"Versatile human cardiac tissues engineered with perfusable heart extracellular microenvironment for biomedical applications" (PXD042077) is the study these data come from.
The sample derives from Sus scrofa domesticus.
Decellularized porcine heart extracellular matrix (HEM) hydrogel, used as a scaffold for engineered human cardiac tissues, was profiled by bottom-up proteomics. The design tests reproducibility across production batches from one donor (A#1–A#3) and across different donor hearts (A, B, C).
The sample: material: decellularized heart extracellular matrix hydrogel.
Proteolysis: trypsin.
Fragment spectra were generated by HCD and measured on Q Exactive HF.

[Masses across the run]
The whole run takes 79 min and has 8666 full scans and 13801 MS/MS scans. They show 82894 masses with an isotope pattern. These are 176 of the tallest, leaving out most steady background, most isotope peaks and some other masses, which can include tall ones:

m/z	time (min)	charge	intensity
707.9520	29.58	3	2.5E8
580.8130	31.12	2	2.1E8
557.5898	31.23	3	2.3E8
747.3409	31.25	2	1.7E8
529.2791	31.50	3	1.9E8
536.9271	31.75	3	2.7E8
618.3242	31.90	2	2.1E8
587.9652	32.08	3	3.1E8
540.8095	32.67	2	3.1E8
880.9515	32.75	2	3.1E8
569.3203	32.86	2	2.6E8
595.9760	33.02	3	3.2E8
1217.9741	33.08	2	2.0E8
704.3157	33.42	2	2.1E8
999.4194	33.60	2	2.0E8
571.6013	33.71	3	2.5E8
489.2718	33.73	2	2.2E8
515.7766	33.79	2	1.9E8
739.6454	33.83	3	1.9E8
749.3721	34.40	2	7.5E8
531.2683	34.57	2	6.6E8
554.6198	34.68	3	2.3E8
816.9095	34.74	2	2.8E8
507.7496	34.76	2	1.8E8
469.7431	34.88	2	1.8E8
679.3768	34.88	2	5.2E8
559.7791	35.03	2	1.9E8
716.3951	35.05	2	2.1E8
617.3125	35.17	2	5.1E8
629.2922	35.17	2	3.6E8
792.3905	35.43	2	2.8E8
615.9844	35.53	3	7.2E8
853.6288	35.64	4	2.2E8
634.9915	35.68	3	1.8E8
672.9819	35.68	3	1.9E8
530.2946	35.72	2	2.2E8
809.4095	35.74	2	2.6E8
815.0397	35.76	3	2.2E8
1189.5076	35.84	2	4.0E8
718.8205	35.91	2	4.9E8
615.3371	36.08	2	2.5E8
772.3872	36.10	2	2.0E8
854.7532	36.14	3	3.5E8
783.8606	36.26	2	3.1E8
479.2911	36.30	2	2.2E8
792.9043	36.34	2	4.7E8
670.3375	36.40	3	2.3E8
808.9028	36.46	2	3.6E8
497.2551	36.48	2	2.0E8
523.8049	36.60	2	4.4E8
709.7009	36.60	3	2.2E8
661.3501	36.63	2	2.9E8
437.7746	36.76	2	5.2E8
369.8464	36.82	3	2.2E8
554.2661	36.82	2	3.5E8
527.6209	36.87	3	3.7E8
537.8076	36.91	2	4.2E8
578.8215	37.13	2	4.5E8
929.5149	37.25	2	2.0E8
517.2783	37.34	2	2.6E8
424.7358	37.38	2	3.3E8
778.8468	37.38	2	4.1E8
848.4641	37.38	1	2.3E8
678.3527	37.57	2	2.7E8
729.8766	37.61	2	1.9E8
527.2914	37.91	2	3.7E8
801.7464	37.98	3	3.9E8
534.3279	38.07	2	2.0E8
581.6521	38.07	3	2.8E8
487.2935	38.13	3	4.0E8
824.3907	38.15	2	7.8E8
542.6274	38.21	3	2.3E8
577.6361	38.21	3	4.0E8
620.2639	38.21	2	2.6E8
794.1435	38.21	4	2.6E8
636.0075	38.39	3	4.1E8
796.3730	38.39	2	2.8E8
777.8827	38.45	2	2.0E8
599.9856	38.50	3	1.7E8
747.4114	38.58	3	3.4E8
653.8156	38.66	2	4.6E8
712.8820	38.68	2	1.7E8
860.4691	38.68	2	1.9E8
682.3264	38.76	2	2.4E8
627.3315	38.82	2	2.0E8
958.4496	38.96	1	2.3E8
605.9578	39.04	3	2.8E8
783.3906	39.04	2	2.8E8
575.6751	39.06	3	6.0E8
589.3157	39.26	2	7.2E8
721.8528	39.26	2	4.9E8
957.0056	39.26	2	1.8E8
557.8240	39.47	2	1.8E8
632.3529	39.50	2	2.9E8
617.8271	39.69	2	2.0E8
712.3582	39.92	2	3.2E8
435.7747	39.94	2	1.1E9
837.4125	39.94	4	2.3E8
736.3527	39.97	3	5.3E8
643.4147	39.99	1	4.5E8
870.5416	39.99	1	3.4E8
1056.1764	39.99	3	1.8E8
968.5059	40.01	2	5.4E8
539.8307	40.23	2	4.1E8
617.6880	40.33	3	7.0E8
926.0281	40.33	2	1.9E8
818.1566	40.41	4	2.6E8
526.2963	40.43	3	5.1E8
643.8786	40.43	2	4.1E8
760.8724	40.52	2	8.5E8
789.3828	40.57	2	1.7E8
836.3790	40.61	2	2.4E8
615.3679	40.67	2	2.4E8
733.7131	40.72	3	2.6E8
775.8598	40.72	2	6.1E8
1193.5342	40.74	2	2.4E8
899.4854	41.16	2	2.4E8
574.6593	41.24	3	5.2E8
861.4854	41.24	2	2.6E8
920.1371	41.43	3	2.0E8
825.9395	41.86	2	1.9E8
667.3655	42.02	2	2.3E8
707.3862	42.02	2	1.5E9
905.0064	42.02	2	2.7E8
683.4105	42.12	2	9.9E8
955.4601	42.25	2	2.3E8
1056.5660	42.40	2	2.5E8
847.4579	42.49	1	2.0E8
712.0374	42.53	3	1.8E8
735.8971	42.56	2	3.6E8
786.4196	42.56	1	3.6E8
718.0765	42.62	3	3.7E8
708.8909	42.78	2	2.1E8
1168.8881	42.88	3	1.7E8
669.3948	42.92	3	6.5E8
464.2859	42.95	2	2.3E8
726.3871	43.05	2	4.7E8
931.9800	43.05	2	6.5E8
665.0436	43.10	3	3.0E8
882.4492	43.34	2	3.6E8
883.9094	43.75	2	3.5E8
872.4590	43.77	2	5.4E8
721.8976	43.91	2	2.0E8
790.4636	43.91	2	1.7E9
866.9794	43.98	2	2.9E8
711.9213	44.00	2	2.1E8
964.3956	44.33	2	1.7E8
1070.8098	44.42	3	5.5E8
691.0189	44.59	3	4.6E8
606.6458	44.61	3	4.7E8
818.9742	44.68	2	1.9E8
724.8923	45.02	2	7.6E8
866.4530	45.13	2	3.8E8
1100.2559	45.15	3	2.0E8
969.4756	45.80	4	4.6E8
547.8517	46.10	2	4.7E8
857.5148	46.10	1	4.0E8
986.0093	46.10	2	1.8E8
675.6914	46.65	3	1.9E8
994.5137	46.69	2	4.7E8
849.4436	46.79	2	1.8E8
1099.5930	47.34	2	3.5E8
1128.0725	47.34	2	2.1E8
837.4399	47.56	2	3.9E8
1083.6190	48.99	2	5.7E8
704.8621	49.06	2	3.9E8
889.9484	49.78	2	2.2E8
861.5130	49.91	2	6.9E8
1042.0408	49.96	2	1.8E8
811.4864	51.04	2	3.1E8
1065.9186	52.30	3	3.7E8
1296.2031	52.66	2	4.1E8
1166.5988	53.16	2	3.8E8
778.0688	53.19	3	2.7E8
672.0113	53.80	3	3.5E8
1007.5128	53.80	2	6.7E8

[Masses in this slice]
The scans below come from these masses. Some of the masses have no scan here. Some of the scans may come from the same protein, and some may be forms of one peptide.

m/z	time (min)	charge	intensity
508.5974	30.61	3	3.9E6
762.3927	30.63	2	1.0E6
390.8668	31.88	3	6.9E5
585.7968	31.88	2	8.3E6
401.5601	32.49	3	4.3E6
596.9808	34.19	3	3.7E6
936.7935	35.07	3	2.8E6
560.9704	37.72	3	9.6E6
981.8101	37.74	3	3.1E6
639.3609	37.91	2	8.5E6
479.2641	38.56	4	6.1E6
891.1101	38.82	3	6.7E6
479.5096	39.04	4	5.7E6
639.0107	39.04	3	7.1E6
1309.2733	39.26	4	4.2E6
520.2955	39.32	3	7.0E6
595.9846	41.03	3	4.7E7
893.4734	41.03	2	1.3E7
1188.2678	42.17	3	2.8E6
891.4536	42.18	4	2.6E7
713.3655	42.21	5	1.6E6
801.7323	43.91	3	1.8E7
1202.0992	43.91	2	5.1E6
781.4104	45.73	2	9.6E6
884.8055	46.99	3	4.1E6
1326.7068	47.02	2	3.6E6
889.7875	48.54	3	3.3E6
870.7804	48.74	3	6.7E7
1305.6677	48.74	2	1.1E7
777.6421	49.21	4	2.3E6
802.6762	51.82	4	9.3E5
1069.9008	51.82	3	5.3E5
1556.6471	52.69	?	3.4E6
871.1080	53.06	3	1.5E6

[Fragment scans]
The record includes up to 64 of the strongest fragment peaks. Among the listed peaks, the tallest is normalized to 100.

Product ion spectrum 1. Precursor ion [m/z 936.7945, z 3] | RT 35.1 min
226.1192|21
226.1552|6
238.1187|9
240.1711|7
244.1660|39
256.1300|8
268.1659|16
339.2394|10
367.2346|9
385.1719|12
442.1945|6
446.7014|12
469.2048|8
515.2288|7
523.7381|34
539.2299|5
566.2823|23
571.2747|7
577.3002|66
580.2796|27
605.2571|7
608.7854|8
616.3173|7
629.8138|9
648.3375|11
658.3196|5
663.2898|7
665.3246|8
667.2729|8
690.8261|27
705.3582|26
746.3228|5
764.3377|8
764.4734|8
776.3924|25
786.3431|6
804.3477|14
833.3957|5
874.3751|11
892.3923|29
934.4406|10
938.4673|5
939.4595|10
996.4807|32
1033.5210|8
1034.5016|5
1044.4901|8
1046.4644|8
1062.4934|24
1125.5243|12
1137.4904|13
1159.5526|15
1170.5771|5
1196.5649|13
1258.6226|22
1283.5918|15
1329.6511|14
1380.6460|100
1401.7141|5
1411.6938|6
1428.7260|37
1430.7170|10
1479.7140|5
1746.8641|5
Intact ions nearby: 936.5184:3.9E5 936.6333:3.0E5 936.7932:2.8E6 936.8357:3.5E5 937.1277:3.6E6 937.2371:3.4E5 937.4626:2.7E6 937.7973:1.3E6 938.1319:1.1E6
Call: GLPQGADGHTQPGLVPSAEGYAGAP[Oxidation]GYPK, fair, 70%; else anything else, speculative, 30%
Ions assigned:
1380.6460,y14
577.3002,y5
244.1660,y2
1428.7260,b15
996.4807,y10
580.2796,b12^2
690.8261,y14^2
705.3582,y7
776.3924,y8
1062.4934,b11
226.1192,internal PQ
268.1659,b3
1159.5526,b12
1283.5918,y13
1329.6511,b14
1196.5649,y12
385.1719,internal PSAE
1125.5243,y11
648.3375,y6
934.4406,b10
939.4595,y9
367.2346,internal PGLV
238.1187,internal PSA-18
469.2048,internal PQGAD
256.1300,internal PSA
1044.4901,b11-18
608.7854,b13^2
571.2747,b12-18^2
605.2571,internal PSAEGY
240.1711,a3
1411.6938,b15-17
226.1552,y2-18
442.1945,internal PSAEG
1479.7140,y15
833.3957,b9
1034.5016,a11
1746.8641,y18

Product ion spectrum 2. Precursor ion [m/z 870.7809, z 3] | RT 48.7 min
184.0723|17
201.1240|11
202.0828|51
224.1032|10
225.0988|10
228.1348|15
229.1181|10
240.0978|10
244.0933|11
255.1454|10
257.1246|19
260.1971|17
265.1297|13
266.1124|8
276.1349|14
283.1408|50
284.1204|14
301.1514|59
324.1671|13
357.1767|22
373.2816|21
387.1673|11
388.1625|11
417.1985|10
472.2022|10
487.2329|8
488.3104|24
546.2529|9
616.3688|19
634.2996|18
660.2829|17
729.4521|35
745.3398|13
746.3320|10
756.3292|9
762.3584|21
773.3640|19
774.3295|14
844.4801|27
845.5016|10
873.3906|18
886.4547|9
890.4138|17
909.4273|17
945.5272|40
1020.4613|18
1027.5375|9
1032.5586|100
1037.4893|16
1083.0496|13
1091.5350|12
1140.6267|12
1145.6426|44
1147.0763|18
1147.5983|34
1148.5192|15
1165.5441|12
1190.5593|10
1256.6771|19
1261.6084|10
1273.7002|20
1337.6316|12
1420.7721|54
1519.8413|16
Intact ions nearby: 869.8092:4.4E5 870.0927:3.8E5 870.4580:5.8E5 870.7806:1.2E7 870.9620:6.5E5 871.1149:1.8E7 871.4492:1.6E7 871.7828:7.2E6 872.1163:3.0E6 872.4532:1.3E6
Call: NSVQQFYSHVFQISTDLQDLIK, firm, 99%
Ions assigned:
1032.5586,y9
301.1514,b3
1420.7721,y12
202.0828,b2
283.1408,b3-18
1145.6426,y10
945.5272,y8
729.4521,y6
844.4801,y7
488.3104,y4
357.1767,internal DLQ
373.2816,y3
1273.7002,y11
616.3688,y5
1256.6771,y11-17
257.1246,internal QQ
1147.0763,y19-17^2
260.1971,y2
184.0723,b2-18
1519.8413,y13
228.1348,internal VQ
276.1349,internal QF
1083.0496,y18-17^2
324.1671,internal SHV
1337.6316,b11
201.1240,internal IS
388.1625,internal YSH
244.0933,internal QD
417.1985,internal ISTD
1190.5593,b10
229.1181,internal DL
225.0988,internal SH
472.2022,internal DLQD
546.2529,b9^2
1027.5375,y17^2
487.2329,internal YSHV

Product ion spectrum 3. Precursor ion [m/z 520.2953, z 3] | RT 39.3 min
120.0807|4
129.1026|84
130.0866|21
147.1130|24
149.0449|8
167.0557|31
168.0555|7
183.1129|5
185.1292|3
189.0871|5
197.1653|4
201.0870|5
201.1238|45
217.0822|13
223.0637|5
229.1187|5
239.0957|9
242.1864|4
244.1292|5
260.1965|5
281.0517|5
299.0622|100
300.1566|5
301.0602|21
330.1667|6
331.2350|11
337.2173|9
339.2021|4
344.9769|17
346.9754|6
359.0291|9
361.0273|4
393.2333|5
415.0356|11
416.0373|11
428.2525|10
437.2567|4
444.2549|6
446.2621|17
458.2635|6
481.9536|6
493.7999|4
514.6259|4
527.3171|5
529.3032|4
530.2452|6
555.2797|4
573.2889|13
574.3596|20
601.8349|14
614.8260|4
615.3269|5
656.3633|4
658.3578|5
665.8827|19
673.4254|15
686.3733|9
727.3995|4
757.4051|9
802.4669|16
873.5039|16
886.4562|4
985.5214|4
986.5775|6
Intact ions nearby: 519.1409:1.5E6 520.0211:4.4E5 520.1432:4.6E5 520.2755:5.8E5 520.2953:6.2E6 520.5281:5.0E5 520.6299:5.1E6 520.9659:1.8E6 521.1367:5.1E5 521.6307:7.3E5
Call: DIKSELAEVKDALK, firm, 99%
Ions assigned:
129.1026,y1-18
201.1238,a2
147.1130,y1
130.0866,y1-17
574.3596,y5
665.8827,y12^2
446.2621,y4
873.5039,y8
802.4669,y7
673.4254,y6
601.8349,y11^2
573.2889,b5
217.0822,internal SE
331.2350,y3
428.2525,y4-18
337.2173,y6^2
757.4051,b7
686.3733,b6
330.1667,internal SEL
481.9536,y13^3
444.2549,y12^3
458.2635,internal IKSE
615.3269,b11^2 iso1
189.0871,internal SE-28
229.1187,b2
260.1965,y2
201.0870,internal AE
300.1566,internal AEV
244.1292,internal KD
242.1864,y2-18
614.8260,b11^2
339.2021,b3-18
555.2797,b5-18
437.2567,y8^2
493.7999,y9^2
985.5214,b9
886.4562,b8
185.1292,internal LA

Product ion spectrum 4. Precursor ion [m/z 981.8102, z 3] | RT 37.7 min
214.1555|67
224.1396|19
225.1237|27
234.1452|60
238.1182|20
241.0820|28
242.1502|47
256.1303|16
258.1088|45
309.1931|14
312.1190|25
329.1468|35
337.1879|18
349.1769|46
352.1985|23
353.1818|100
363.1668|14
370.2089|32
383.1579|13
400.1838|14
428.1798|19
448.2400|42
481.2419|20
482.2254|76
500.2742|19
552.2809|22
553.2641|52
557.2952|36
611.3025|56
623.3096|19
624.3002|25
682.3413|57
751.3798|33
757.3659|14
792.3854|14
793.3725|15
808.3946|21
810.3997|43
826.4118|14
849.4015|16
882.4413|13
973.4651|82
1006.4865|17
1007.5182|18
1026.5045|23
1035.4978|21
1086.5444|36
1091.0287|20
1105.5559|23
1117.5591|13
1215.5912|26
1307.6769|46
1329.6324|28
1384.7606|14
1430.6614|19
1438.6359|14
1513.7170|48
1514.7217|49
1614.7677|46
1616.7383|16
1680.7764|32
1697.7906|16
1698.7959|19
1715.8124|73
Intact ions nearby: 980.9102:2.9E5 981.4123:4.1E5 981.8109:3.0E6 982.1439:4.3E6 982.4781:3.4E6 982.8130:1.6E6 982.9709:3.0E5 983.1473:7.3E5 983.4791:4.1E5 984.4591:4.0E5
Call: no confident match

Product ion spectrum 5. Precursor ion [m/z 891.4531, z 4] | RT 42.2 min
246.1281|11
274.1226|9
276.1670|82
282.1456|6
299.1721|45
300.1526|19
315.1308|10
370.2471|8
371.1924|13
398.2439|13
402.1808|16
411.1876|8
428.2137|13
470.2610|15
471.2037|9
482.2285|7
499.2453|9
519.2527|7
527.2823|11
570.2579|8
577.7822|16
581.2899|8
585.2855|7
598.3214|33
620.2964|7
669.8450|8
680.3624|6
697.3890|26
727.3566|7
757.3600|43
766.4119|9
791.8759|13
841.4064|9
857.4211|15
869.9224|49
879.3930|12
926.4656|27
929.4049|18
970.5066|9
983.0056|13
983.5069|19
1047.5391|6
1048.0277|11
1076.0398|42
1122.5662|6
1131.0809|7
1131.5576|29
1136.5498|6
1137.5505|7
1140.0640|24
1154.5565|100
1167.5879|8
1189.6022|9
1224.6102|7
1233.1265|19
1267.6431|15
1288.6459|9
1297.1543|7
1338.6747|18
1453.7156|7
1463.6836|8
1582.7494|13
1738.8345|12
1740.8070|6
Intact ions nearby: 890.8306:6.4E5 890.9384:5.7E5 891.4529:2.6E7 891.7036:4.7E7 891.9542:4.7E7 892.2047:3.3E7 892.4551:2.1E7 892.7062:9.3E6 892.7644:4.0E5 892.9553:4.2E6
Call: VQAVEAVC[Carbamidomethyl]LQSVQGELLGVEDALPKGDHTAGDTR, firm, 99%
Ions assigned:
1154.5565,y11
276.1670,y2
869.9224,y17^2
299.1721,b3
757.3600,y7
1076.0398,y21^2
598.3214,b6
1131.5576,y22-17^2
926.4656,y18^2
697.3890,b7
1140.0640,y22^2
1233.1265,y24^2
983.5069,y19^2 iso1
929.4049,y9
1338.6747,y13
402.1808,internal C[Carbamidomethyl]LQ
577.7822,y11^2
857.4211,b8
1267.6431,y12
791.8759,y15^2
371.1924,internal AVEA
1582.7494,y15
428.2137,internal QAVE
983.0056,y19^2
398.2439,b4
1738.8345,y17
527.2823,b5
246.1281,internal C[Carbamidomethyl]L-28
315.1308,internal QGE
970.5066,b9
1189.6022,y23^2
1288.6459,y25-17^2
274.1226,internal C[Carbamidomethyl]L
841.4064,y16^2
581.2899,b6-17
669.8450,y13^2
370.2471,a4
1167.5879,b11-18
1453.7156,y14
1224.6102,y24-17^2
727.3566,y14^2
519.2527,y5
1297.1543,y25^2
620.2964,y6
1137.5505,y11-18 iso1
282.1456,b3-17
680.3624,b7-17
1047.5391,y20^2
1136.5498,y11-18

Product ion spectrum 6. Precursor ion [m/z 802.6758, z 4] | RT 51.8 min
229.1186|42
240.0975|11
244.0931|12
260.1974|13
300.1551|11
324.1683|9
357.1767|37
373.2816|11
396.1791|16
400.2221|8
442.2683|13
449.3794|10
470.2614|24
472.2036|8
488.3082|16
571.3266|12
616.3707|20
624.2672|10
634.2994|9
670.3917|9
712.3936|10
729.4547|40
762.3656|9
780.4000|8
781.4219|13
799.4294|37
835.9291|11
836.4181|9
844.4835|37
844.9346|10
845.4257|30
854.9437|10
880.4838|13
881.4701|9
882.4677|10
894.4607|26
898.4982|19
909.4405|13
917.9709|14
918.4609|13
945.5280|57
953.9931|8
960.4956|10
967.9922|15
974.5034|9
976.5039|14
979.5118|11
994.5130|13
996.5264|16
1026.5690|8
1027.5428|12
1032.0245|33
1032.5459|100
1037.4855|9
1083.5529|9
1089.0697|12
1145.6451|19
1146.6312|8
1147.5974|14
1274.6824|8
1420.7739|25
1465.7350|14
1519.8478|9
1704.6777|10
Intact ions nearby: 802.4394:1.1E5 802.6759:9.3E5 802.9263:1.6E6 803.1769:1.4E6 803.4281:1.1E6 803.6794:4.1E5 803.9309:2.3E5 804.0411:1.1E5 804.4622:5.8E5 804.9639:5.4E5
Against scan 2, this peptide measures about 597.35 Da heavier. Recurring here: scan 2's y6, y7, y8, y9, y10, y12, y13 and y17^2. Shifted by that mass, divided by the ion's charge: scan 2's b2 to 799.4294 (b8 here), b3 to 898.4982 (b9 here), b9^2 to 844.9346 (b15^2 here).
Call: DIAGLKNSVQQFYSHVFQISTDLQDLIK, firm, 99%
Ions assigned:
1032.5459,y9
945.5280,y8
229.1186,b2
729.4547,y6
799.4294,b8
357.1767,b4
844.4835,y7
1032.0245,b18^2
894.4607,b16^2
1420.7739,y12
470.2614,b5
616.3707,y5
1145.6451,y10
898.4982,b9
488.3082,y4
967.9922,b17^2
1465.7350,b26-18^2
442.2683,a5
781.4219,b8-18
880.4838,b9-18
260.1974,y2
1027.5428,y17^2
244.0931,internal QD
373.2816,y3
835.9291,b15-18^2
300.1551,b3
844.9346,b15^2
712.3936,b7
836.4181,b15-17^2
1519.8478,y13
324.1683,internal SHV
881.4701,b9-17
1026.5690,b10
472.2036,internal DLQD
953.9931,y16^2
400.2221,b8^2

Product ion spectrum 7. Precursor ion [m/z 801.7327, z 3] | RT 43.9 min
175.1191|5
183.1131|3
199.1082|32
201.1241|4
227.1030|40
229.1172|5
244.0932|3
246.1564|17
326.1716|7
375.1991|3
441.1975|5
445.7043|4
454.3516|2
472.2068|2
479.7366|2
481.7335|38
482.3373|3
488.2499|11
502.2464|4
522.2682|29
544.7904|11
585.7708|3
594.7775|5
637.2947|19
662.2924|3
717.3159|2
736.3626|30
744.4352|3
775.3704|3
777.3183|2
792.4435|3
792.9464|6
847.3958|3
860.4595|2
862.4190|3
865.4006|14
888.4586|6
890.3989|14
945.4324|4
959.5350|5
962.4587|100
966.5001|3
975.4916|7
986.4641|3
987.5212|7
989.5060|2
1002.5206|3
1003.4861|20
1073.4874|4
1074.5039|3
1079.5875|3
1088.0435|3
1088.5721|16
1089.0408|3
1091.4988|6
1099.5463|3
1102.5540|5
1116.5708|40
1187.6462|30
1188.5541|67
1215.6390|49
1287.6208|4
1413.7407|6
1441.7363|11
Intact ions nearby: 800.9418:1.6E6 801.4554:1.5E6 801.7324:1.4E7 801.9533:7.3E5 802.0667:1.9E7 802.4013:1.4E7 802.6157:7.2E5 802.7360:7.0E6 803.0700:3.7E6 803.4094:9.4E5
Call: LDNEFDRLLVPEPEVDFEAR, firm, 98%
Ions assigned:
962.4587,y8
1188.5541,y10
1215.6390,b10
1116.5708,b9
227.1030,internal PE
481.7335,y8^2
199.1082,internal PE-28
1187.6462,a10
736.3626,y6
522.2682,y4
1003.4861,b8
637.2947,y5
246.1564,y2
1088.5721,a9
865.4006,y7
890.3989,b7
1441.7363,b12
975.4916,a8
326.1716,internal VPE
1091.4988,y9
1413.7407,a12
441.1975,internal PEVD
594.7775,y10^2
175.1191,y1
229.1172,b2
1287.6208,y11
502.2464,b8^2
945.4324,y8-17
1073.4874,y9-18
201.1241,a2
445.7043,b7^2
585.7708,y10-18^2
375.1991,y3
1099.5463,b9-17
966.5001,y16^2
244.0932,internal NE
986.4641,b8-17
847.3958,y7-18
1088.0435,y18^2
472.2068,b4

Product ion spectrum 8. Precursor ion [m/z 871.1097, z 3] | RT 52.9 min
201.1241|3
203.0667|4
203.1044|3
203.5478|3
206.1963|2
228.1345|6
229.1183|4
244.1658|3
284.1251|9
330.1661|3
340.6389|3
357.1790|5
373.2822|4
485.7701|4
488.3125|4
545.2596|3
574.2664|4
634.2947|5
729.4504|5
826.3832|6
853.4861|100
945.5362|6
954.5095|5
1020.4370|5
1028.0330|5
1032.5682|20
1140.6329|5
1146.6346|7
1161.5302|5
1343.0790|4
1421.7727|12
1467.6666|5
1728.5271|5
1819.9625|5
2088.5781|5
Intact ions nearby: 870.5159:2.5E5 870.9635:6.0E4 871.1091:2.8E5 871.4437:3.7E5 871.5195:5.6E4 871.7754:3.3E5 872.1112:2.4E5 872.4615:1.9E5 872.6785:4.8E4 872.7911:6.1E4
Relative to scan 2, this peptide measures about 0.99 Da heavier. Recurring here: scan 2's y3, y4, y6, y8 and y9. Shifted by that mass, divided by the ion's charge: that scan's y12 to 1421.7727, y17^2 to 1028.0330.
Call: NSVQQFYSHVFQ[Deamidated]ISTDLQDLIK, tentative, 55%; else N[Deamidated]SVQQFYSHVFQISTDLQDLIK, speculative, 10%; else anything else, speculative, 35%
Too few site-determining ions to place the modification firmly.
Ions assigned for the first candidate:
1032.5682,y9
1421.7727,y12
284.1251,b3-17
945.5362,y8
729.4504,y6
1028.0330,y17^2
954.5095,y16^2
357.1790,internal DLQ
488.3125,y4
373.2822,y3

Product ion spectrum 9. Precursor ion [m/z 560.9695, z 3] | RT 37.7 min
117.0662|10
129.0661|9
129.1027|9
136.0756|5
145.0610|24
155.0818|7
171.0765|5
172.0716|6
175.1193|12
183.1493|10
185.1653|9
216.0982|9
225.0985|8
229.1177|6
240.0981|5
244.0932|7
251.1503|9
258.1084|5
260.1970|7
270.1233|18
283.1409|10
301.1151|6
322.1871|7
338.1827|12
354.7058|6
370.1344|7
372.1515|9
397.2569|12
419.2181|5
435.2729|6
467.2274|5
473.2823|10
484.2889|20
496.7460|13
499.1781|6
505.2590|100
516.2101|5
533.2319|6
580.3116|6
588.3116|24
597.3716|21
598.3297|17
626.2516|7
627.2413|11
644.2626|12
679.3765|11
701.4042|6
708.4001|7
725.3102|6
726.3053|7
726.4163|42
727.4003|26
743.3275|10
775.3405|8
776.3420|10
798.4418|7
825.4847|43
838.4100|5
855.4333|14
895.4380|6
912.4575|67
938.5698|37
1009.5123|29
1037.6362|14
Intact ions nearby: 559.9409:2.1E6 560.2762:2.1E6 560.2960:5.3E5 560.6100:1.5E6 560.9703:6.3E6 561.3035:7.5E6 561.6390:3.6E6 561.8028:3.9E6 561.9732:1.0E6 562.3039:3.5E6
Call: SGAGNEQVLVELSHLK, firm, 99%
Ions assigned:
825.4847,y7
726.4163,y6
938.5698,y8
145.0610,b2
597.3716,y5
484.2889,y4
1037.6362,y9
397.2569,y3
338.1827,internal LSH
644.2626,b7
627.2413,b7-17
117.0662,a2
743.3275,b8
372.1515,internal NEQ
129.1027,y1-18
216.0982,b3
726.3053,b8-17
370.1344,b5-17
708.4001,y6-18
626.2516,b7-18
260.1970,y2
499.1781,b6-17
301.1151,internal GNE
354.7058,y6-18^2
467.2274,internal ELSH
516.2101,b6
838.4100,b9-18

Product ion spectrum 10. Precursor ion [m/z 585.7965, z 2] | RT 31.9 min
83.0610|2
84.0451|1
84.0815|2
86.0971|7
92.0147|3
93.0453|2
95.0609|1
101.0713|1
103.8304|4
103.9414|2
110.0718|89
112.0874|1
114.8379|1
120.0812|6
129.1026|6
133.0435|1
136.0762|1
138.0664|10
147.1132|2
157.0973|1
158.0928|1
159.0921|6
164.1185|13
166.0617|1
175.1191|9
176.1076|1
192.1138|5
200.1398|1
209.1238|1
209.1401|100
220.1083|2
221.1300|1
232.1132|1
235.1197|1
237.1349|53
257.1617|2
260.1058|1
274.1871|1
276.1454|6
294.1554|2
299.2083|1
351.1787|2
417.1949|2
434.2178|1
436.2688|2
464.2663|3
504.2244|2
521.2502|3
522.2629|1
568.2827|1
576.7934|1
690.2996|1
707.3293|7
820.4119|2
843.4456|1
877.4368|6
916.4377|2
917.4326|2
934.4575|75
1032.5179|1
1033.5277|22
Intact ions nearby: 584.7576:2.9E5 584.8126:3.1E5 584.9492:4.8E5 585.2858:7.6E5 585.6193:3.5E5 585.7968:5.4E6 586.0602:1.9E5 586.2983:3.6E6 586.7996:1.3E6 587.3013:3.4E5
Call: HVGGLWSC[Carbamidomethyl]VR, firm, 99%
Ions assigned:
209.1401,a2
110.0718,immonium H
934.4575,y8
237.1349,b2
1033.5277,y9
175.1191,y1
707.3293,y5
86.0971,immonium L/I
129.1026,internal VG-28
276.1454,b3-18
877.4368,y7
159.0921,immonium W
521.2502,y4
464.2663,b5
294.1554,b3
257.1617,y2-17
504.2244,y4-17
917.4326,y8-17
417.1949,y3-17
436.2688,a5
916.4377,y8-18
351.1787,b4
820.4119,y6
274.1871,y2
158.0928,y1-17
690.2996,y5-17
133.0435,immonium C(cam)
260.1058,internal C[Carbamidomethyl]V
157.0973,internal VG
434.2178,y3
232.1132,internal C[Carbamidomethyl]V-28
576.7934,parent-18^2
112.0874,immonium R-17

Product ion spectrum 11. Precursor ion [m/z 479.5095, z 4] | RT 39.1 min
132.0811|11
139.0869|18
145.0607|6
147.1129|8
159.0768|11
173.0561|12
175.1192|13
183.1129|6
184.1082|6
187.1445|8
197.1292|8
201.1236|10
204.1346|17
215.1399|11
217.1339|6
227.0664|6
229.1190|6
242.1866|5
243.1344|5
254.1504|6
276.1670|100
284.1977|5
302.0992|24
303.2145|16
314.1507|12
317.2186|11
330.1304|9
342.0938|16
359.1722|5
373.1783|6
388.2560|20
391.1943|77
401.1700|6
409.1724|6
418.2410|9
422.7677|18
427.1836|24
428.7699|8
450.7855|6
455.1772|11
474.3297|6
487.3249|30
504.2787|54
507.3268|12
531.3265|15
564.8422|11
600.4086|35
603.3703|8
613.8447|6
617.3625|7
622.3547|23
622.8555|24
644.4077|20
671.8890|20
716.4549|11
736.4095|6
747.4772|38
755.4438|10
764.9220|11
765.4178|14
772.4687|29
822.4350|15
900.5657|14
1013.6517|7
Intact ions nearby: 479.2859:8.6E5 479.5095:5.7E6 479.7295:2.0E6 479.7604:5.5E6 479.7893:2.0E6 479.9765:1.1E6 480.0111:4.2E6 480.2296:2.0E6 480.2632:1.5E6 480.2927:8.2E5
Call: GTIN[Deamidated]GEVDDLKQLLDRK, good, 90%
Ions assigned:
772.4687,y6
302.0992,internal N[Deamidated]GE
427.1836,b5-17
622.8555,y10^2 iso1
622.3547,y10^2
671.8890,y11^2
644.4077,y5
303.2145,y2
822.4350,y14^2
531.3265,y4
765.4178,y13^2 iso1
900.5657,y7
507.3268,y8^2
564.8422,y9^2
764.9220,y13^2
159.0768,b2
755.4438,y6-17
330.1304,internal VDD
418.2410,y3
147.1129,y1
1013.6517,y8
450.7855,y7^2
254.1504,b3-18
401.1700,internal N[Deamidated]GEV
613.8447,y10-17^2
736.4095,y12^2

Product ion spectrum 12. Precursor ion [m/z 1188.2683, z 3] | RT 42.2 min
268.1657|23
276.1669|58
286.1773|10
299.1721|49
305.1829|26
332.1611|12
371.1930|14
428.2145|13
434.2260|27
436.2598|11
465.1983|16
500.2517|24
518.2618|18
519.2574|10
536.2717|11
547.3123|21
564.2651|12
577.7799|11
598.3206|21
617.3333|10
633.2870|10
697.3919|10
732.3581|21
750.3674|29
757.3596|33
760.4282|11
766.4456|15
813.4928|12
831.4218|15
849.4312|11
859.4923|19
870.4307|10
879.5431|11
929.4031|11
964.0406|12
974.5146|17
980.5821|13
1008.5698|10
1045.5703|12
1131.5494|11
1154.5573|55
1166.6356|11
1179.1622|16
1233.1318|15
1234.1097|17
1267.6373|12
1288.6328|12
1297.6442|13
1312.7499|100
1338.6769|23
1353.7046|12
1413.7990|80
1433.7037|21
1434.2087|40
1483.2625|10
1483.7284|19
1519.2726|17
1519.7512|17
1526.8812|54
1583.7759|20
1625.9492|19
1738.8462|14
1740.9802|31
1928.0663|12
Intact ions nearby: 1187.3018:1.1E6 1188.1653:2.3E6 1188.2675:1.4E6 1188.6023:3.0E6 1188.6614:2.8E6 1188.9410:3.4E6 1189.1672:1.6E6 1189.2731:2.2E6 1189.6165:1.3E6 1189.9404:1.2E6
The same neutral mass as scan 5, at another charge and at about the same time. Recurring here: scan 5's y7, y9, y11, y11^2, y12, y13, y17 and y24^2.
Call: VQAVEAVC[Carbamidomethyl]LQSVQGELLGVEDALPKGDHTAGDTR, good, 90%
Ions assigned:
276.1669,y2
1154.5573,y11
299.1721,b3
1434.2087,y27^2 iso1
757.3596,y7
1338.6769,y13
598.3206,b6
1433.7037,y27^2
465.1983,y9^2
1233.1318,y24^2
1738.8462,y17
371.1930,internal AVEA
428.2145,internal QAVE
1353.7046,y26^2
1267.6373,y12
1288.6328,y25-17^2
929.4031,y9
577.7799,y11^2
1131.5494,y22-17^2
1483.2625,y28^2
697.3919,b7
519.2574,y5
Another precursor seems to contribute: VSVYSVDVITPLKDVNVIEGTK (2+, m/z 1188.16): b3 286.1773, y3 305.1829, y4 434.2260, b5 536.2717, y5 547.3123, b7 750.3674, b8 849.4312, y8 859.4923, y9 974.5146, y12 1312.7499, y13 1413.7990, y14 1526.8812, y15 1625.9492, y16 1740.9802

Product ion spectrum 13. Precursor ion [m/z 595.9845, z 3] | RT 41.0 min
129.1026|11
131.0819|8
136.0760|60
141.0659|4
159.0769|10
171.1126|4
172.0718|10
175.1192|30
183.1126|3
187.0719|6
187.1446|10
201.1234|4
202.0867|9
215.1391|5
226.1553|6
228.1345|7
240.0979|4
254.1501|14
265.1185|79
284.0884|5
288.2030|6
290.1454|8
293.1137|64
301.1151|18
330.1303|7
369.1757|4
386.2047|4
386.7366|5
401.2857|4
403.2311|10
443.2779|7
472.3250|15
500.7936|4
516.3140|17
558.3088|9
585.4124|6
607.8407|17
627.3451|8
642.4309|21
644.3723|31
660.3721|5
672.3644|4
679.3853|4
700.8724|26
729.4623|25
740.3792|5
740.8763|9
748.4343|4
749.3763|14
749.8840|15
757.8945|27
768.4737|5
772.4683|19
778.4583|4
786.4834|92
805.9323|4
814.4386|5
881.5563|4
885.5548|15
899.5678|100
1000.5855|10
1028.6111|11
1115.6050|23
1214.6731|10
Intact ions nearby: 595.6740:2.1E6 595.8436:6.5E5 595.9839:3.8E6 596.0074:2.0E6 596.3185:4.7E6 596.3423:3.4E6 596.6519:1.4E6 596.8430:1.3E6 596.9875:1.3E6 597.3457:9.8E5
Call: GTINGEVDDLKQLLDR, firm, 99%
Ions assigned:
644.3723,y5
175.1192,y1
757.8945,y13^2
700.8724,y12^2
1115.6050,y9
772.4683,y6
301.1151,internal NGE
607.8407,y10^2
516.3140,y4
749.8840,y13-17^2 iso1
885.5548,y7
254.1501,b3-18
749.3763,y13-17^2
1000.5855,y8
1214.6731,y10
159.0769,b2
403.2311,y3
558.3088,y9^2
290.1454,y2
627.3451,y5-17
131.0819,a2
443.2779,y7^2
330.1303,internal VDD
386.7366,y6^2
814.4386,y14^2
740.3792,b14-17^2
500.7936,y8^2
672.3644,y11^2
141.0659,b2-18
369.1757,b4-17
386.2047,b4
805.9323,y14-17^2
Another precursor seems to contribute: YELGSGLAILR (2+, m/z 596.34): y2 288.2030, b2 293.1137, y3 401.2857, y4 472.3250, y5 585.4124, y6 642.4309, y7 729.4623, y8 786.4834, y9 899.5678, y10 1028.6111

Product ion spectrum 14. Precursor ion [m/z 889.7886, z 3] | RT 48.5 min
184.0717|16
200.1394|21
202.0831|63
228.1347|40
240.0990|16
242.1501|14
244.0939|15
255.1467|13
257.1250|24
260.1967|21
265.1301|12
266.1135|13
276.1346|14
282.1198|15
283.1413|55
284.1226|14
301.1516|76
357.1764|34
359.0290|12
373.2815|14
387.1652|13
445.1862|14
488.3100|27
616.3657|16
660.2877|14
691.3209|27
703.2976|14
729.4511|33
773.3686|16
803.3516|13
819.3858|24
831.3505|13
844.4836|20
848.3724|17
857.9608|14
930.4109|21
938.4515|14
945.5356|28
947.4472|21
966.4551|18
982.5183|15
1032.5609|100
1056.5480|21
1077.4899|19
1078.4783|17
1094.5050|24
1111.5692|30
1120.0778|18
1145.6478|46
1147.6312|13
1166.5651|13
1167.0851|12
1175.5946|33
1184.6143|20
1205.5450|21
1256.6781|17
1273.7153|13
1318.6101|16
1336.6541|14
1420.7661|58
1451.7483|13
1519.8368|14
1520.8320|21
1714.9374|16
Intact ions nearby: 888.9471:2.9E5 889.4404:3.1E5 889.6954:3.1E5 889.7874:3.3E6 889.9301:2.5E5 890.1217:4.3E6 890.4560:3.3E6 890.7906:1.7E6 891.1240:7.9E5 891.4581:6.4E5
Relative to scan 2, this peptide measures about 57.02 Da heavier. Recurring here: that scan's y6, y7, y8, y9, y10, y11, y12 and y13.
Call: NSVQQFYSH[Carbamidomethyl]VFQISTDLQDLIK, fair, 70%; else anything else, speculative, 30%
Ions assigned:
1032.5609,y9
301.1516,b3
202.0831,b2
1420.7661,y12
283.1413,b3-18
1145.6478,y10
228.1347,internal VQ
357.1764,internal DLQ
729.4511,y6
1175.5946,y19-17^2
1111.5692,y18-17^2
945.5356,y8
488.3100,y4
257.1250,internal QQ
260.1967,y2
1520.8320,y13 iso1
200.1394,internal VQ-28
844.4836,y7
1120.0778,y18^2
1256.6781,y11-17
184.0717,b2-18
616.3657,y5
282.1198,internal SH[Carbamidomethyl]
244.0939,internal QD
982.5183,y16^2
1519.8368,y13
445.1862,internal YSH[Carbamidomethyl]
284.1226,b3-17
242.1501,internal QI
276.1346,internal QF
373.2815,y3
1273.7153,y11

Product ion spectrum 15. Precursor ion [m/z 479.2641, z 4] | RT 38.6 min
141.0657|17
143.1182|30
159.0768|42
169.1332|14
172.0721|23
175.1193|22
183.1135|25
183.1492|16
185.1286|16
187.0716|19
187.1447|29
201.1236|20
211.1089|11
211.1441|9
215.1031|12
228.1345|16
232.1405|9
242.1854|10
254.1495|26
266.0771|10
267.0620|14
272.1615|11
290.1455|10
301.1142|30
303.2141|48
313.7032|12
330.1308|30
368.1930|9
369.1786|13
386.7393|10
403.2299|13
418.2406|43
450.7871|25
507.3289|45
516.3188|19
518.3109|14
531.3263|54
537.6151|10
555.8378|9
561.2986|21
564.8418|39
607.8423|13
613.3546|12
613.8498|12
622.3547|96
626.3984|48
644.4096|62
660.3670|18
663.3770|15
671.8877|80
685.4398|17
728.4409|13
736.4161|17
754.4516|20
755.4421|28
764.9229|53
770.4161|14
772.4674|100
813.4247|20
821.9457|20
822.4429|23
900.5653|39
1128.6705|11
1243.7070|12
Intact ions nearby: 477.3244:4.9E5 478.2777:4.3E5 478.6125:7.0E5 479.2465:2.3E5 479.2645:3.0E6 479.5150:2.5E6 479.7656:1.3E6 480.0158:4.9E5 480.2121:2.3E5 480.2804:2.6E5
Compared with scan 11, the neutral mass is about 0.98 Da lighter. Shared peaks include scan 11's y7, y7^2, y8^2, y9^2, y10^2, y11^2, y12^2 and y13^2. Moved by the same mass, divided by the ion's charge: that scan's y14^2 to 821.9457.
Call: GTINGEVDDLKQLLDRK, firm, 99%
Ions assigned:
772.4674,y6
622.3547,y10^2
671.8877,y11^2
644.4096,y5
531.3263,y4
764.9229,y13^2
626.3984,y5-18
303.2141,y2
507.3289,y8^2
418.2406,y3
159.0768,b2
900.5653,y7
564.8418,y9^2
330.1308,internal VDD
301.1142,internal NGE
755.4421,y6-17
254.1495,b3-18
450.7871,y7^2
822.4429,y14^2 iso1
172.0721,internal NG
821.9457,y14^2
813.4247,y14-17^2
754.4516,y6-18
187.0716,internal GE
736.4161,y12^2
141.0657,b2-18
228.1345,internal IN
663.3770,y11-17^2
369.1786,b4-17
313.7032,y5-18^2
1243.7070,y10
613.8498,y10-17^2
215.1031,internal VD
613.3546,y10-18^2
272.1615,b3
1128.6705,y9
386.7393,y6^2
242.1854,internal LK
555.8378,y9-18^2
368.1930,b4-18

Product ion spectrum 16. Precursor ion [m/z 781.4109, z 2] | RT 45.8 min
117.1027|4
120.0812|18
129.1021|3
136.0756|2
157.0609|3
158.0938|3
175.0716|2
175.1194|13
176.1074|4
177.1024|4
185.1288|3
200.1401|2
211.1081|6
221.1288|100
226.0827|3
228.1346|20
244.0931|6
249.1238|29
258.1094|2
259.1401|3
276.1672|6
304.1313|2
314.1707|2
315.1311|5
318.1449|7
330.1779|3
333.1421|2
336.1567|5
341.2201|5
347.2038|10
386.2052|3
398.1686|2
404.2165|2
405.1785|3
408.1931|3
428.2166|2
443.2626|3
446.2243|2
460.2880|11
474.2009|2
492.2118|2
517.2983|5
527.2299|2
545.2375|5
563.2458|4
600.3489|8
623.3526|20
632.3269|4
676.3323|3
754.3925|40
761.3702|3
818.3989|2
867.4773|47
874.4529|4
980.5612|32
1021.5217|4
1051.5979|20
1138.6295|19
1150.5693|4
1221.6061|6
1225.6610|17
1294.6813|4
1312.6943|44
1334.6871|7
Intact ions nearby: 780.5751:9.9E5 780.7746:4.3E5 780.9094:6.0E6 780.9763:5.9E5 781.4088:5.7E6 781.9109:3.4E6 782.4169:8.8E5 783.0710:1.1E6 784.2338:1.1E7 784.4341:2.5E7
Call: TFSSSALLMYLATR at M+1, good, 90%
Ions assigned:
221.1288,a2
867.4773,y7
1312.6943,y12
754.3925,y6
980.5612,y8
249.1238,b2
623.3526,y5
1051.5979,y9
1138.6295,y10
120.0812,immonium F
1225.6610,y11
175.1194,y1
460.2880,y4
347.2038,y3
318.1449,b3-18
276.1672,y2
336.1567,b3
517.2983,y9-18^2
563.2458,b6-18
1294.6813,y12-18
676.3323,b7-18
259.1401,y2-17
408.1931,internal LMY
185.1288,internal AL
157.0609,internal SS-18
158.0938,y1-17
443.2626,y4-17
330.1779,y3-17
405.1785,b4-18
136.0756,immonium Y
492.2118,b5-18
333.1421,internal SSSA
175.0716,internal SS

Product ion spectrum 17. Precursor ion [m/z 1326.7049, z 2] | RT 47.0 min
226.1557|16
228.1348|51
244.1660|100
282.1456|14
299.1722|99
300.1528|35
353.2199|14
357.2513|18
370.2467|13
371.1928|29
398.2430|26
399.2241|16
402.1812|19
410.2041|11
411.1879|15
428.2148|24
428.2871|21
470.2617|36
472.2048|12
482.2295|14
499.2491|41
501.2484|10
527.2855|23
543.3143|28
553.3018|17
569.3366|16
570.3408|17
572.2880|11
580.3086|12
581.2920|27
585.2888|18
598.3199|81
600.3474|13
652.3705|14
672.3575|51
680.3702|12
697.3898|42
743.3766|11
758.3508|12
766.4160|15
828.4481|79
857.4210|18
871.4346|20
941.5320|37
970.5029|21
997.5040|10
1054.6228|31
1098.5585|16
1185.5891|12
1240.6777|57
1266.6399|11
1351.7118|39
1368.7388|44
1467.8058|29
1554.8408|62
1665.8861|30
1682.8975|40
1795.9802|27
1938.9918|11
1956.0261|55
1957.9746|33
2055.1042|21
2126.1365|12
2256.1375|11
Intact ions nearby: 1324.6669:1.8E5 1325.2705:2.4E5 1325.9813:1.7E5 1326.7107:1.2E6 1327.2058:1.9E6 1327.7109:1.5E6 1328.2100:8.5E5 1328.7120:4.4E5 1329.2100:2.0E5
Compared with scan 12, the neutral mass is about 910.39 Da lighter. Shared peaks include scan 12's b3, b6 and b7. Shifted by that mass: scan 12's y11 to 244.1660 (y2 here), y12 to 357.2513 (y3 here), y13 to 428.2871 (y4 here), y17 to 828.4481 (y8 here).
Call: VQAVEAVC[Carbamidomethyl]LQSVQGELLGVEDALPK, firm, 99%
Ions assigned:
244.1660,y2
299.1722,b3
598.3199,b6
828.4481,y8
1554.8408,y15
1240.6777,y12
1956.0261,y18
228.1348,b2
672.3575,y6
1368.7388,y13
697.3898,b7
1682.8975,y16
1351.7118,y13-17
941.5320,y9
1054.6228,y10
1665.8861,y16-17
371.1928,internal AVEA
1467.8058,y14
543.3143,y5
1795.9802,y17
581.2920,b6-17
398.2430,b4
428.2148,internal QAVE
527.2855,b5
970.5029,b9
428.2871,y4
402.1812,internal C[Carbamidomethyl]LQ
357.2513,y3
857.4210,b8
226.1557,y2-18
1098.5585,b10
399.2241,internal VEAV
282.1456,b3-17
370.2467,a4
1185.5891,b11
2126.1365,y20
580.3086,b6-18
1938.9918,y18-17
501.2484,internal VC[Carbamidomethyl]LQ

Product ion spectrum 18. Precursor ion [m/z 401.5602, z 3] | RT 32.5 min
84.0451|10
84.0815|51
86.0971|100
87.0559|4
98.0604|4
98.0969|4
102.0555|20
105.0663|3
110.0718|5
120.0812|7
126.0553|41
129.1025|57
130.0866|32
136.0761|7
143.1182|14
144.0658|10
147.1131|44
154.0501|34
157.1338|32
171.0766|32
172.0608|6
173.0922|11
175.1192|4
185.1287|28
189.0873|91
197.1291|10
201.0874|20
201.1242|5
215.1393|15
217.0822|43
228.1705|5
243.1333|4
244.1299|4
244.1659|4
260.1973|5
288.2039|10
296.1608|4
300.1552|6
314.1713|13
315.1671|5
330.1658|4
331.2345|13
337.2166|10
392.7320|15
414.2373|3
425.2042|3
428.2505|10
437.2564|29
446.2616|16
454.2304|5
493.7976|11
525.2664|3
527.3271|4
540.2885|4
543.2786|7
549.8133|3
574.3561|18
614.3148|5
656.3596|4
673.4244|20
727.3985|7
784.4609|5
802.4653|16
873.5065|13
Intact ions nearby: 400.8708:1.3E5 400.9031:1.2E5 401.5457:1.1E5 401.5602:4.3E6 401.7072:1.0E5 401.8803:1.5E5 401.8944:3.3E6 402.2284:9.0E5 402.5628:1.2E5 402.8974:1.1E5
Against scan 3, this peptide measures about 356.21 Da lighter. Recurring here: that scan's y4, y5, y6, y6^2, y7, y8, y8^2 and y9^2. Moved by the same mass: that scan's b5 to 217.0822 (b2 here), b6 to 330.1658 (b3 here).
Call: SELAEVKDALK, firm, 99%
Ions assigned:
86.0971,immonium L/I
189.0873,a2
129.1025,y1-18
84.0815,immonium K-17
147.1131,y1
217.0822,b2
157.1338,internal LA-28
130.0866,y1-17
437.2564,y8^2
185.1287,internal LA
102.0555,immonium E
201.0874,internal AE
673.4244,y6
574.3561,y5
446.2616,y4
802.4653,y7
215.1393,internal EL-28
392.7320,y7-18^2
331.2345,y3
873.5065,y8
314.1713,internal ELA
173.0922,internal AE-28
493.7976,y9^2
84.0451,immonium E-18
337.2166,y6^2
428.2505,y4-18
300.1552,internal AEV
784.4609,y7-18
260.1973,y2
315.1671,internal KDA
228.1705,internal VK
243.1333,internal EL
244.1299,internal KD
330.1658,b3
296.1608,internal ELA-18
414.2373,internal VKDA

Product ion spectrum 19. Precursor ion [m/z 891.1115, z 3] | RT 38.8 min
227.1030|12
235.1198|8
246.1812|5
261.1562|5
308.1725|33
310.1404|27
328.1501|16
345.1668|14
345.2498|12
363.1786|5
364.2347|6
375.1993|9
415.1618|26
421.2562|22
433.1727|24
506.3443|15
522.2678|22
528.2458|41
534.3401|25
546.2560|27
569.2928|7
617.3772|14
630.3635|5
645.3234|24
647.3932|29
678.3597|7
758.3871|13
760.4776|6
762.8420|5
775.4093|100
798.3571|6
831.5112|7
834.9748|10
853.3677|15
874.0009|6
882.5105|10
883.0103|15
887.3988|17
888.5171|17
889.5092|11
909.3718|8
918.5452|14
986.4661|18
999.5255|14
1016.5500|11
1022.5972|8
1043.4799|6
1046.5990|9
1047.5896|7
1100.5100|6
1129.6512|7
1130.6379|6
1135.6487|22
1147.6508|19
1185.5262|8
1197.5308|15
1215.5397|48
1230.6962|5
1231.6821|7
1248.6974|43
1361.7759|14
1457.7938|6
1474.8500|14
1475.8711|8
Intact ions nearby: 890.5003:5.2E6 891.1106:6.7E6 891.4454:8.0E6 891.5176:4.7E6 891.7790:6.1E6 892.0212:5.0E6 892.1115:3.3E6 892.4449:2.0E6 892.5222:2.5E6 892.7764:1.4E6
Call: HPQPGPDSAVGGDPETIQLPGVFNNK, firm, 99%
Ions assigned:
775.4093,y7
1215.5397,b13
310.1404,internal PET-18
522.2678,y4
986.4661,b10
887.3988,b9
328.1501,internal PET
1197.5308,b13-18
999.5255,y9-17
345.1668,b3-18
758.3871,y7-17
1016.5500,y9
375.1993,y3
235.1198,b2
1129.6512,y10
678.3597,y6
569.2928,internal PETIQ
798.3571,b8-18
1043.4799,b11
1100.5100,b12
363.1786,b3
762.8420,b16-18^2
1230.6962,y11
261.1562,y2

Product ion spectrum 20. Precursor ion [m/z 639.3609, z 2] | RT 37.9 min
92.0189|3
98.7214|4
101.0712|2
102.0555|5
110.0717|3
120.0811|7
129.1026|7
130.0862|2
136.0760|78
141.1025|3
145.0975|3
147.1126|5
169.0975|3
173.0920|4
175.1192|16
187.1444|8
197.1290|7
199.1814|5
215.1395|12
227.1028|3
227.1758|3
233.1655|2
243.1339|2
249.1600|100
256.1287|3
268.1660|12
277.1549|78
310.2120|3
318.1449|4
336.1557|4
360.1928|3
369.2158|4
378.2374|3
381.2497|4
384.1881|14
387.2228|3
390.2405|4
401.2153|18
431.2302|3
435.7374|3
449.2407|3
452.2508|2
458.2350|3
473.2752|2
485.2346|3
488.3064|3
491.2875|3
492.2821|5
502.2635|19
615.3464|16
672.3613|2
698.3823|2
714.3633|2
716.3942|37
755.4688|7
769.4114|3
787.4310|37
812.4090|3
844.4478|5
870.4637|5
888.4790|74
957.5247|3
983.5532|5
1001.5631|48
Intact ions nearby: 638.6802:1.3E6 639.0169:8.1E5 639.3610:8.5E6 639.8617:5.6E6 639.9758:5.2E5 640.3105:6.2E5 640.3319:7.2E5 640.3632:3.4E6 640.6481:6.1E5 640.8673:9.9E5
Call: YLITATLTPER, firm, 99%
Ions assigned:
249.1600,a2
136.0760,immonium Y
277.1549,b2
888.4790,y8
1001.5631,y9
716.3942,y6
787.4310,y7
502.2635,y4
401.2153,y3
175.1192,y1
615.3464,y5
384.1881,y3-17
215.1395,internal IT
187.1444,internal IT-28
197.1290,internal IT-18
870.4637,y8-18
102.0555,immonium E
492.2821,y9-18^2
199.1814,internal LI-28
983.5532,y9-18
390.2405,b3
173.0920,internal TA
491.2875,b4
227.1758,internal LI
227.1028,internal PE
485.2346,y4-17
435.7374,y8-18^2
387.2228,internal ITAT
145.0975,internal TA-28
473.2752,b4-18
698.3823,y6-18

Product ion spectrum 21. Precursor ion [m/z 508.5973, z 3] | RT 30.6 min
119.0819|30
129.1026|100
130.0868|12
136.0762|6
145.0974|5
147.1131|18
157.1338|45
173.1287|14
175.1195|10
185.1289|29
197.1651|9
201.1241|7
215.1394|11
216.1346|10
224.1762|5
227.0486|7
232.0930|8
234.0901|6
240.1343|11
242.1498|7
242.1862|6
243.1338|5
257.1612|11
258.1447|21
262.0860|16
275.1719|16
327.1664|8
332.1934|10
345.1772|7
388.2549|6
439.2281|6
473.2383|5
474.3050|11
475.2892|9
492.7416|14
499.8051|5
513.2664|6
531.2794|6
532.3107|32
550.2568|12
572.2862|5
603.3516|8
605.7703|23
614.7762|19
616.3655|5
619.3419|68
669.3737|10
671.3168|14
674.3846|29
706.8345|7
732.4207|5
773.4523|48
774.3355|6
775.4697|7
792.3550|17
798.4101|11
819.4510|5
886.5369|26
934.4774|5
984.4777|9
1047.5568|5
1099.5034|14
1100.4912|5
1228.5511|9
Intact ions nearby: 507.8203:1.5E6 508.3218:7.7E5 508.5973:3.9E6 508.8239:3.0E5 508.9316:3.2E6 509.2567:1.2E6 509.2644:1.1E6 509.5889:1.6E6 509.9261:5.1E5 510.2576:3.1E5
Call: TC[Carbamidomethyl]SKLDSISGSLQK, firm, 99%
Ions assigned:
129.1026,y1-18
619.3419,y6
532.3107,y5
258.1447,y2-17
147.1131,y1
792.3550,b7
262.0860,b2
275.1719,y2
130.0868,y1-17
257.1612,y2-18
475.2892,y4
232.0930,internal SGS
345.1772,internal SISG
234.0901,a2
388.2549,y3
774.3355,b7-18
934.4774,y9
1047.5568,y10
819.4510,y8
572.2862,b5-18
732.4207,y7
Another precursor seems to contribute: KLVAEVSLR (2+, m/z 507.82): y1 175.1195, b2 242.1862, y4 474.3050, y6 674.3846, y7 773.4523, y8 886.5369

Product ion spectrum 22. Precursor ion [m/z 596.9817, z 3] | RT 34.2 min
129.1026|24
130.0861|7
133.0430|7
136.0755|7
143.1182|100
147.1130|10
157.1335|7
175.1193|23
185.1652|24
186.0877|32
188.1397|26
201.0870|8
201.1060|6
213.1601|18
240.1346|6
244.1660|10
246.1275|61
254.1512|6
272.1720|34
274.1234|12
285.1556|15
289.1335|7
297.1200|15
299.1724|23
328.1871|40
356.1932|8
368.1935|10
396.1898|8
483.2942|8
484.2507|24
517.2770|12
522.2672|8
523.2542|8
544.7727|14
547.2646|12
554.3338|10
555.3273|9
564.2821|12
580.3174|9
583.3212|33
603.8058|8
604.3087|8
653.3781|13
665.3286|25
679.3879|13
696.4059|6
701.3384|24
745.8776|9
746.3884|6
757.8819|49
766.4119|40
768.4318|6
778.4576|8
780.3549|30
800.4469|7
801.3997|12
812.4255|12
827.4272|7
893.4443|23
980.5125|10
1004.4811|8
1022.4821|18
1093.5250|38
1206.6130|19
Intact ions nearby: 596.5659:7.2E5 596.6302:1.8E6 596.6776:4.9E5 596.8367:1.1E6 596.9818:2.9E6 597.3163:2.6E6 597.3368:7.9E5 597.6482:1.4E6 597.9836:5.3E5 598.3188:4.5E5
Call: [Carbamidomethyl]-LQGQVLAELDTC[Carbamidomethyl]KEK, tentative, 40%; else anything else, tentative, 60%
Ions assigned:
143.1182,a1
1093.5250,y9
583.3212,b5
780.3549,y6
665.3286,y5
484.2507,b4
129.1026,y1-18
299.1724,b2
893.4443,y7
1206.6130,y10
1022.4821,y8
285.1556,internal GQV
564.2821,y4
547.2646,y9^2
801.3997,y14-17^2
147.1130,y1
745.8776,y13^2
555.3273,a5
604.3087,y10^2 iso1
1004.4811,y8-18
356.1932,b3
603.8058,y10^2
130.0861,y1-17
133.0430,immonium C(cam)
696.4059,b6

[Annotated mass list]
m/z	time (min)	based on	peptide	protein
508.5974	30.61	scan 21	TC[Carbamidomethyl]SKLDSISGSLQK	EMILIN2
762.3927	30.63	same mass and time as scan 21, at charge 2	TC[Carbamidomethyl]SKLDSISGSLQK	EMILIN2
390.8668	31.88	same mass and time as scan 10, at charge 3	HVGGLWSC[Carbamidomethyl]VR	EMILIN2
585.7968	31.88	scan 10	HVGGLWSC[Carbamidomethyl]VR	EMILIN2
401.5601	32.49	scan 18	SELAEVKDALK	EMILIN2
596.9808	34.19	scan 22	[Carbamidomethyl]-LQGQVLAELDTC[Carbamidomethyl]KEK (only a guess)	EMILIN2, if the peptide is right
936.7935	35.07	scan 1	GLPQGADGHTQPGLVPSAEGYAGAP[Oxidation]GYPK (uncertain)	EMILIN2, if the peptide is right
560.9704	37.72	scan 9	SGAGNEQVLVELSHLK	EMILIN2
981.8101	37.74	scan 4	unknown	-
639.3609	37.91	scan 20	YLITATLTPER	EMILIN2
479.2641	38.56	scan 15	GTINGEVDDLKQLLDRK	EMILIN2
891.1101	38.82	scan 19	HPQPGPDSAVGGDPETIQLPGVFNNK	EMILIN2
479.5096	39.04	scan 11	GTIN[Deamidated]GEVDDLKQLLDRK	EMILIN2
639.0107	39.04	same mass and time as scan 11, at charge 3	GTIN[Deamidated]GEVDDLKQLLDRK	EMILIN2
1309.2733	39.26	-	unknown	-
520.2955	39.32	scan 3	DIKSELAEVKDALK	EMILIN2
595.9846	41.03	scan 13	GTINGEVDDLKQLLDR	EMILIN2
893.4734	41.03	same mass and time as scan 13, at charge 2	GTINGEVDDLKQLLDR	EMILIN2
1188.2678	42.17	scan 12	VQAVEAVC[Carbamidomethyl]LQSVQGELLGVEDALPKGDHTAGDTR	EMILIN2
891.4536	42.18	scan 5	VQAVEAVC[Carbamidomethyl]LQSVQGELLGVEDALPKGDHTAGDTR	EMILIN2
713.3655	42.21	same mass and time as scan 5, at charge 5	VQAVEAVC[Carbamidomethyl]LQSVQGELLGVEDALPKGDHTAGDTR	EMILIN2
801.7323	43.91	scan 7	LDNEFDRLLVPEPEVDFEAR	EMILIN2
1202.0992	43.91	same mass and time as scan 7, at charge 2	LDNEFDRLLVPEPEVDFEAR	EMILIN2
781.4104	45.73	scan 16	TFSSSALLMYLATR at M+1	Laminin subunit alpha-2 (A0A8D1EP26)
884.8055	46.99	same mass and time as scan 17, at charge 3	VQAVEAVC[Carbamidomethyl]LQSVQGELLGVEDALPK	EMILIN2
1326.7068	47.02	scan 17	VQAVEAVC[Carbamidomethyl]LQSVQGELLGVEDALPK	EMILIN2
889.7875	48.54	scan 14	NSVQQFYSH[Carbamidomethyl]VFQISTDLQDLIK (uncertain)	EMILIN2, if the peptide is right
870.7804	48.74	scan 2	NSVQQFYSHVFQISTDLQDLIK	EMILIN2
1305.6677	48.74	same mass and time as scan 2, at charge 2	NSVQQFYSHVFQISTDLQDLIK	EMILIN2
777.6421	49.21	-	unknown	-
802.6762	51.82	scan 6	DIAGLKNSVQQFYSHVFQISTDLQDLIK	EMILIN2
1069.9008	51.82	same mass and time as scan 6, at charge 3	DIAGLKNSVQQFYSHVFQISTDLQDLIK	EMILIN2
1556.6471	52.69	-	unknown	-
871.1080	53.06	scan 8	NSVQQFYSHVFQ[Deamidated]ISTDLQDLIK (uncertain)	EMILIN2, if the peptide is right

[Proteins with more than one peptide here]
- Scans 2, 3, 5, 6, 7, 9, 10, 11, 12, 13, 15, 17, 18, 19, 20 and 21: 14 peptides of EMILIN-2 (EMILIN2, A0A8D0YT50). These scans cover residues 232-257, 263-276, 432-451, 479-495, 529-544, 547-580, 712-725, 733-742, 754-781 and 977-987 of its 1078 residues. Scans 1, 8, 14 and 22 may belong here too.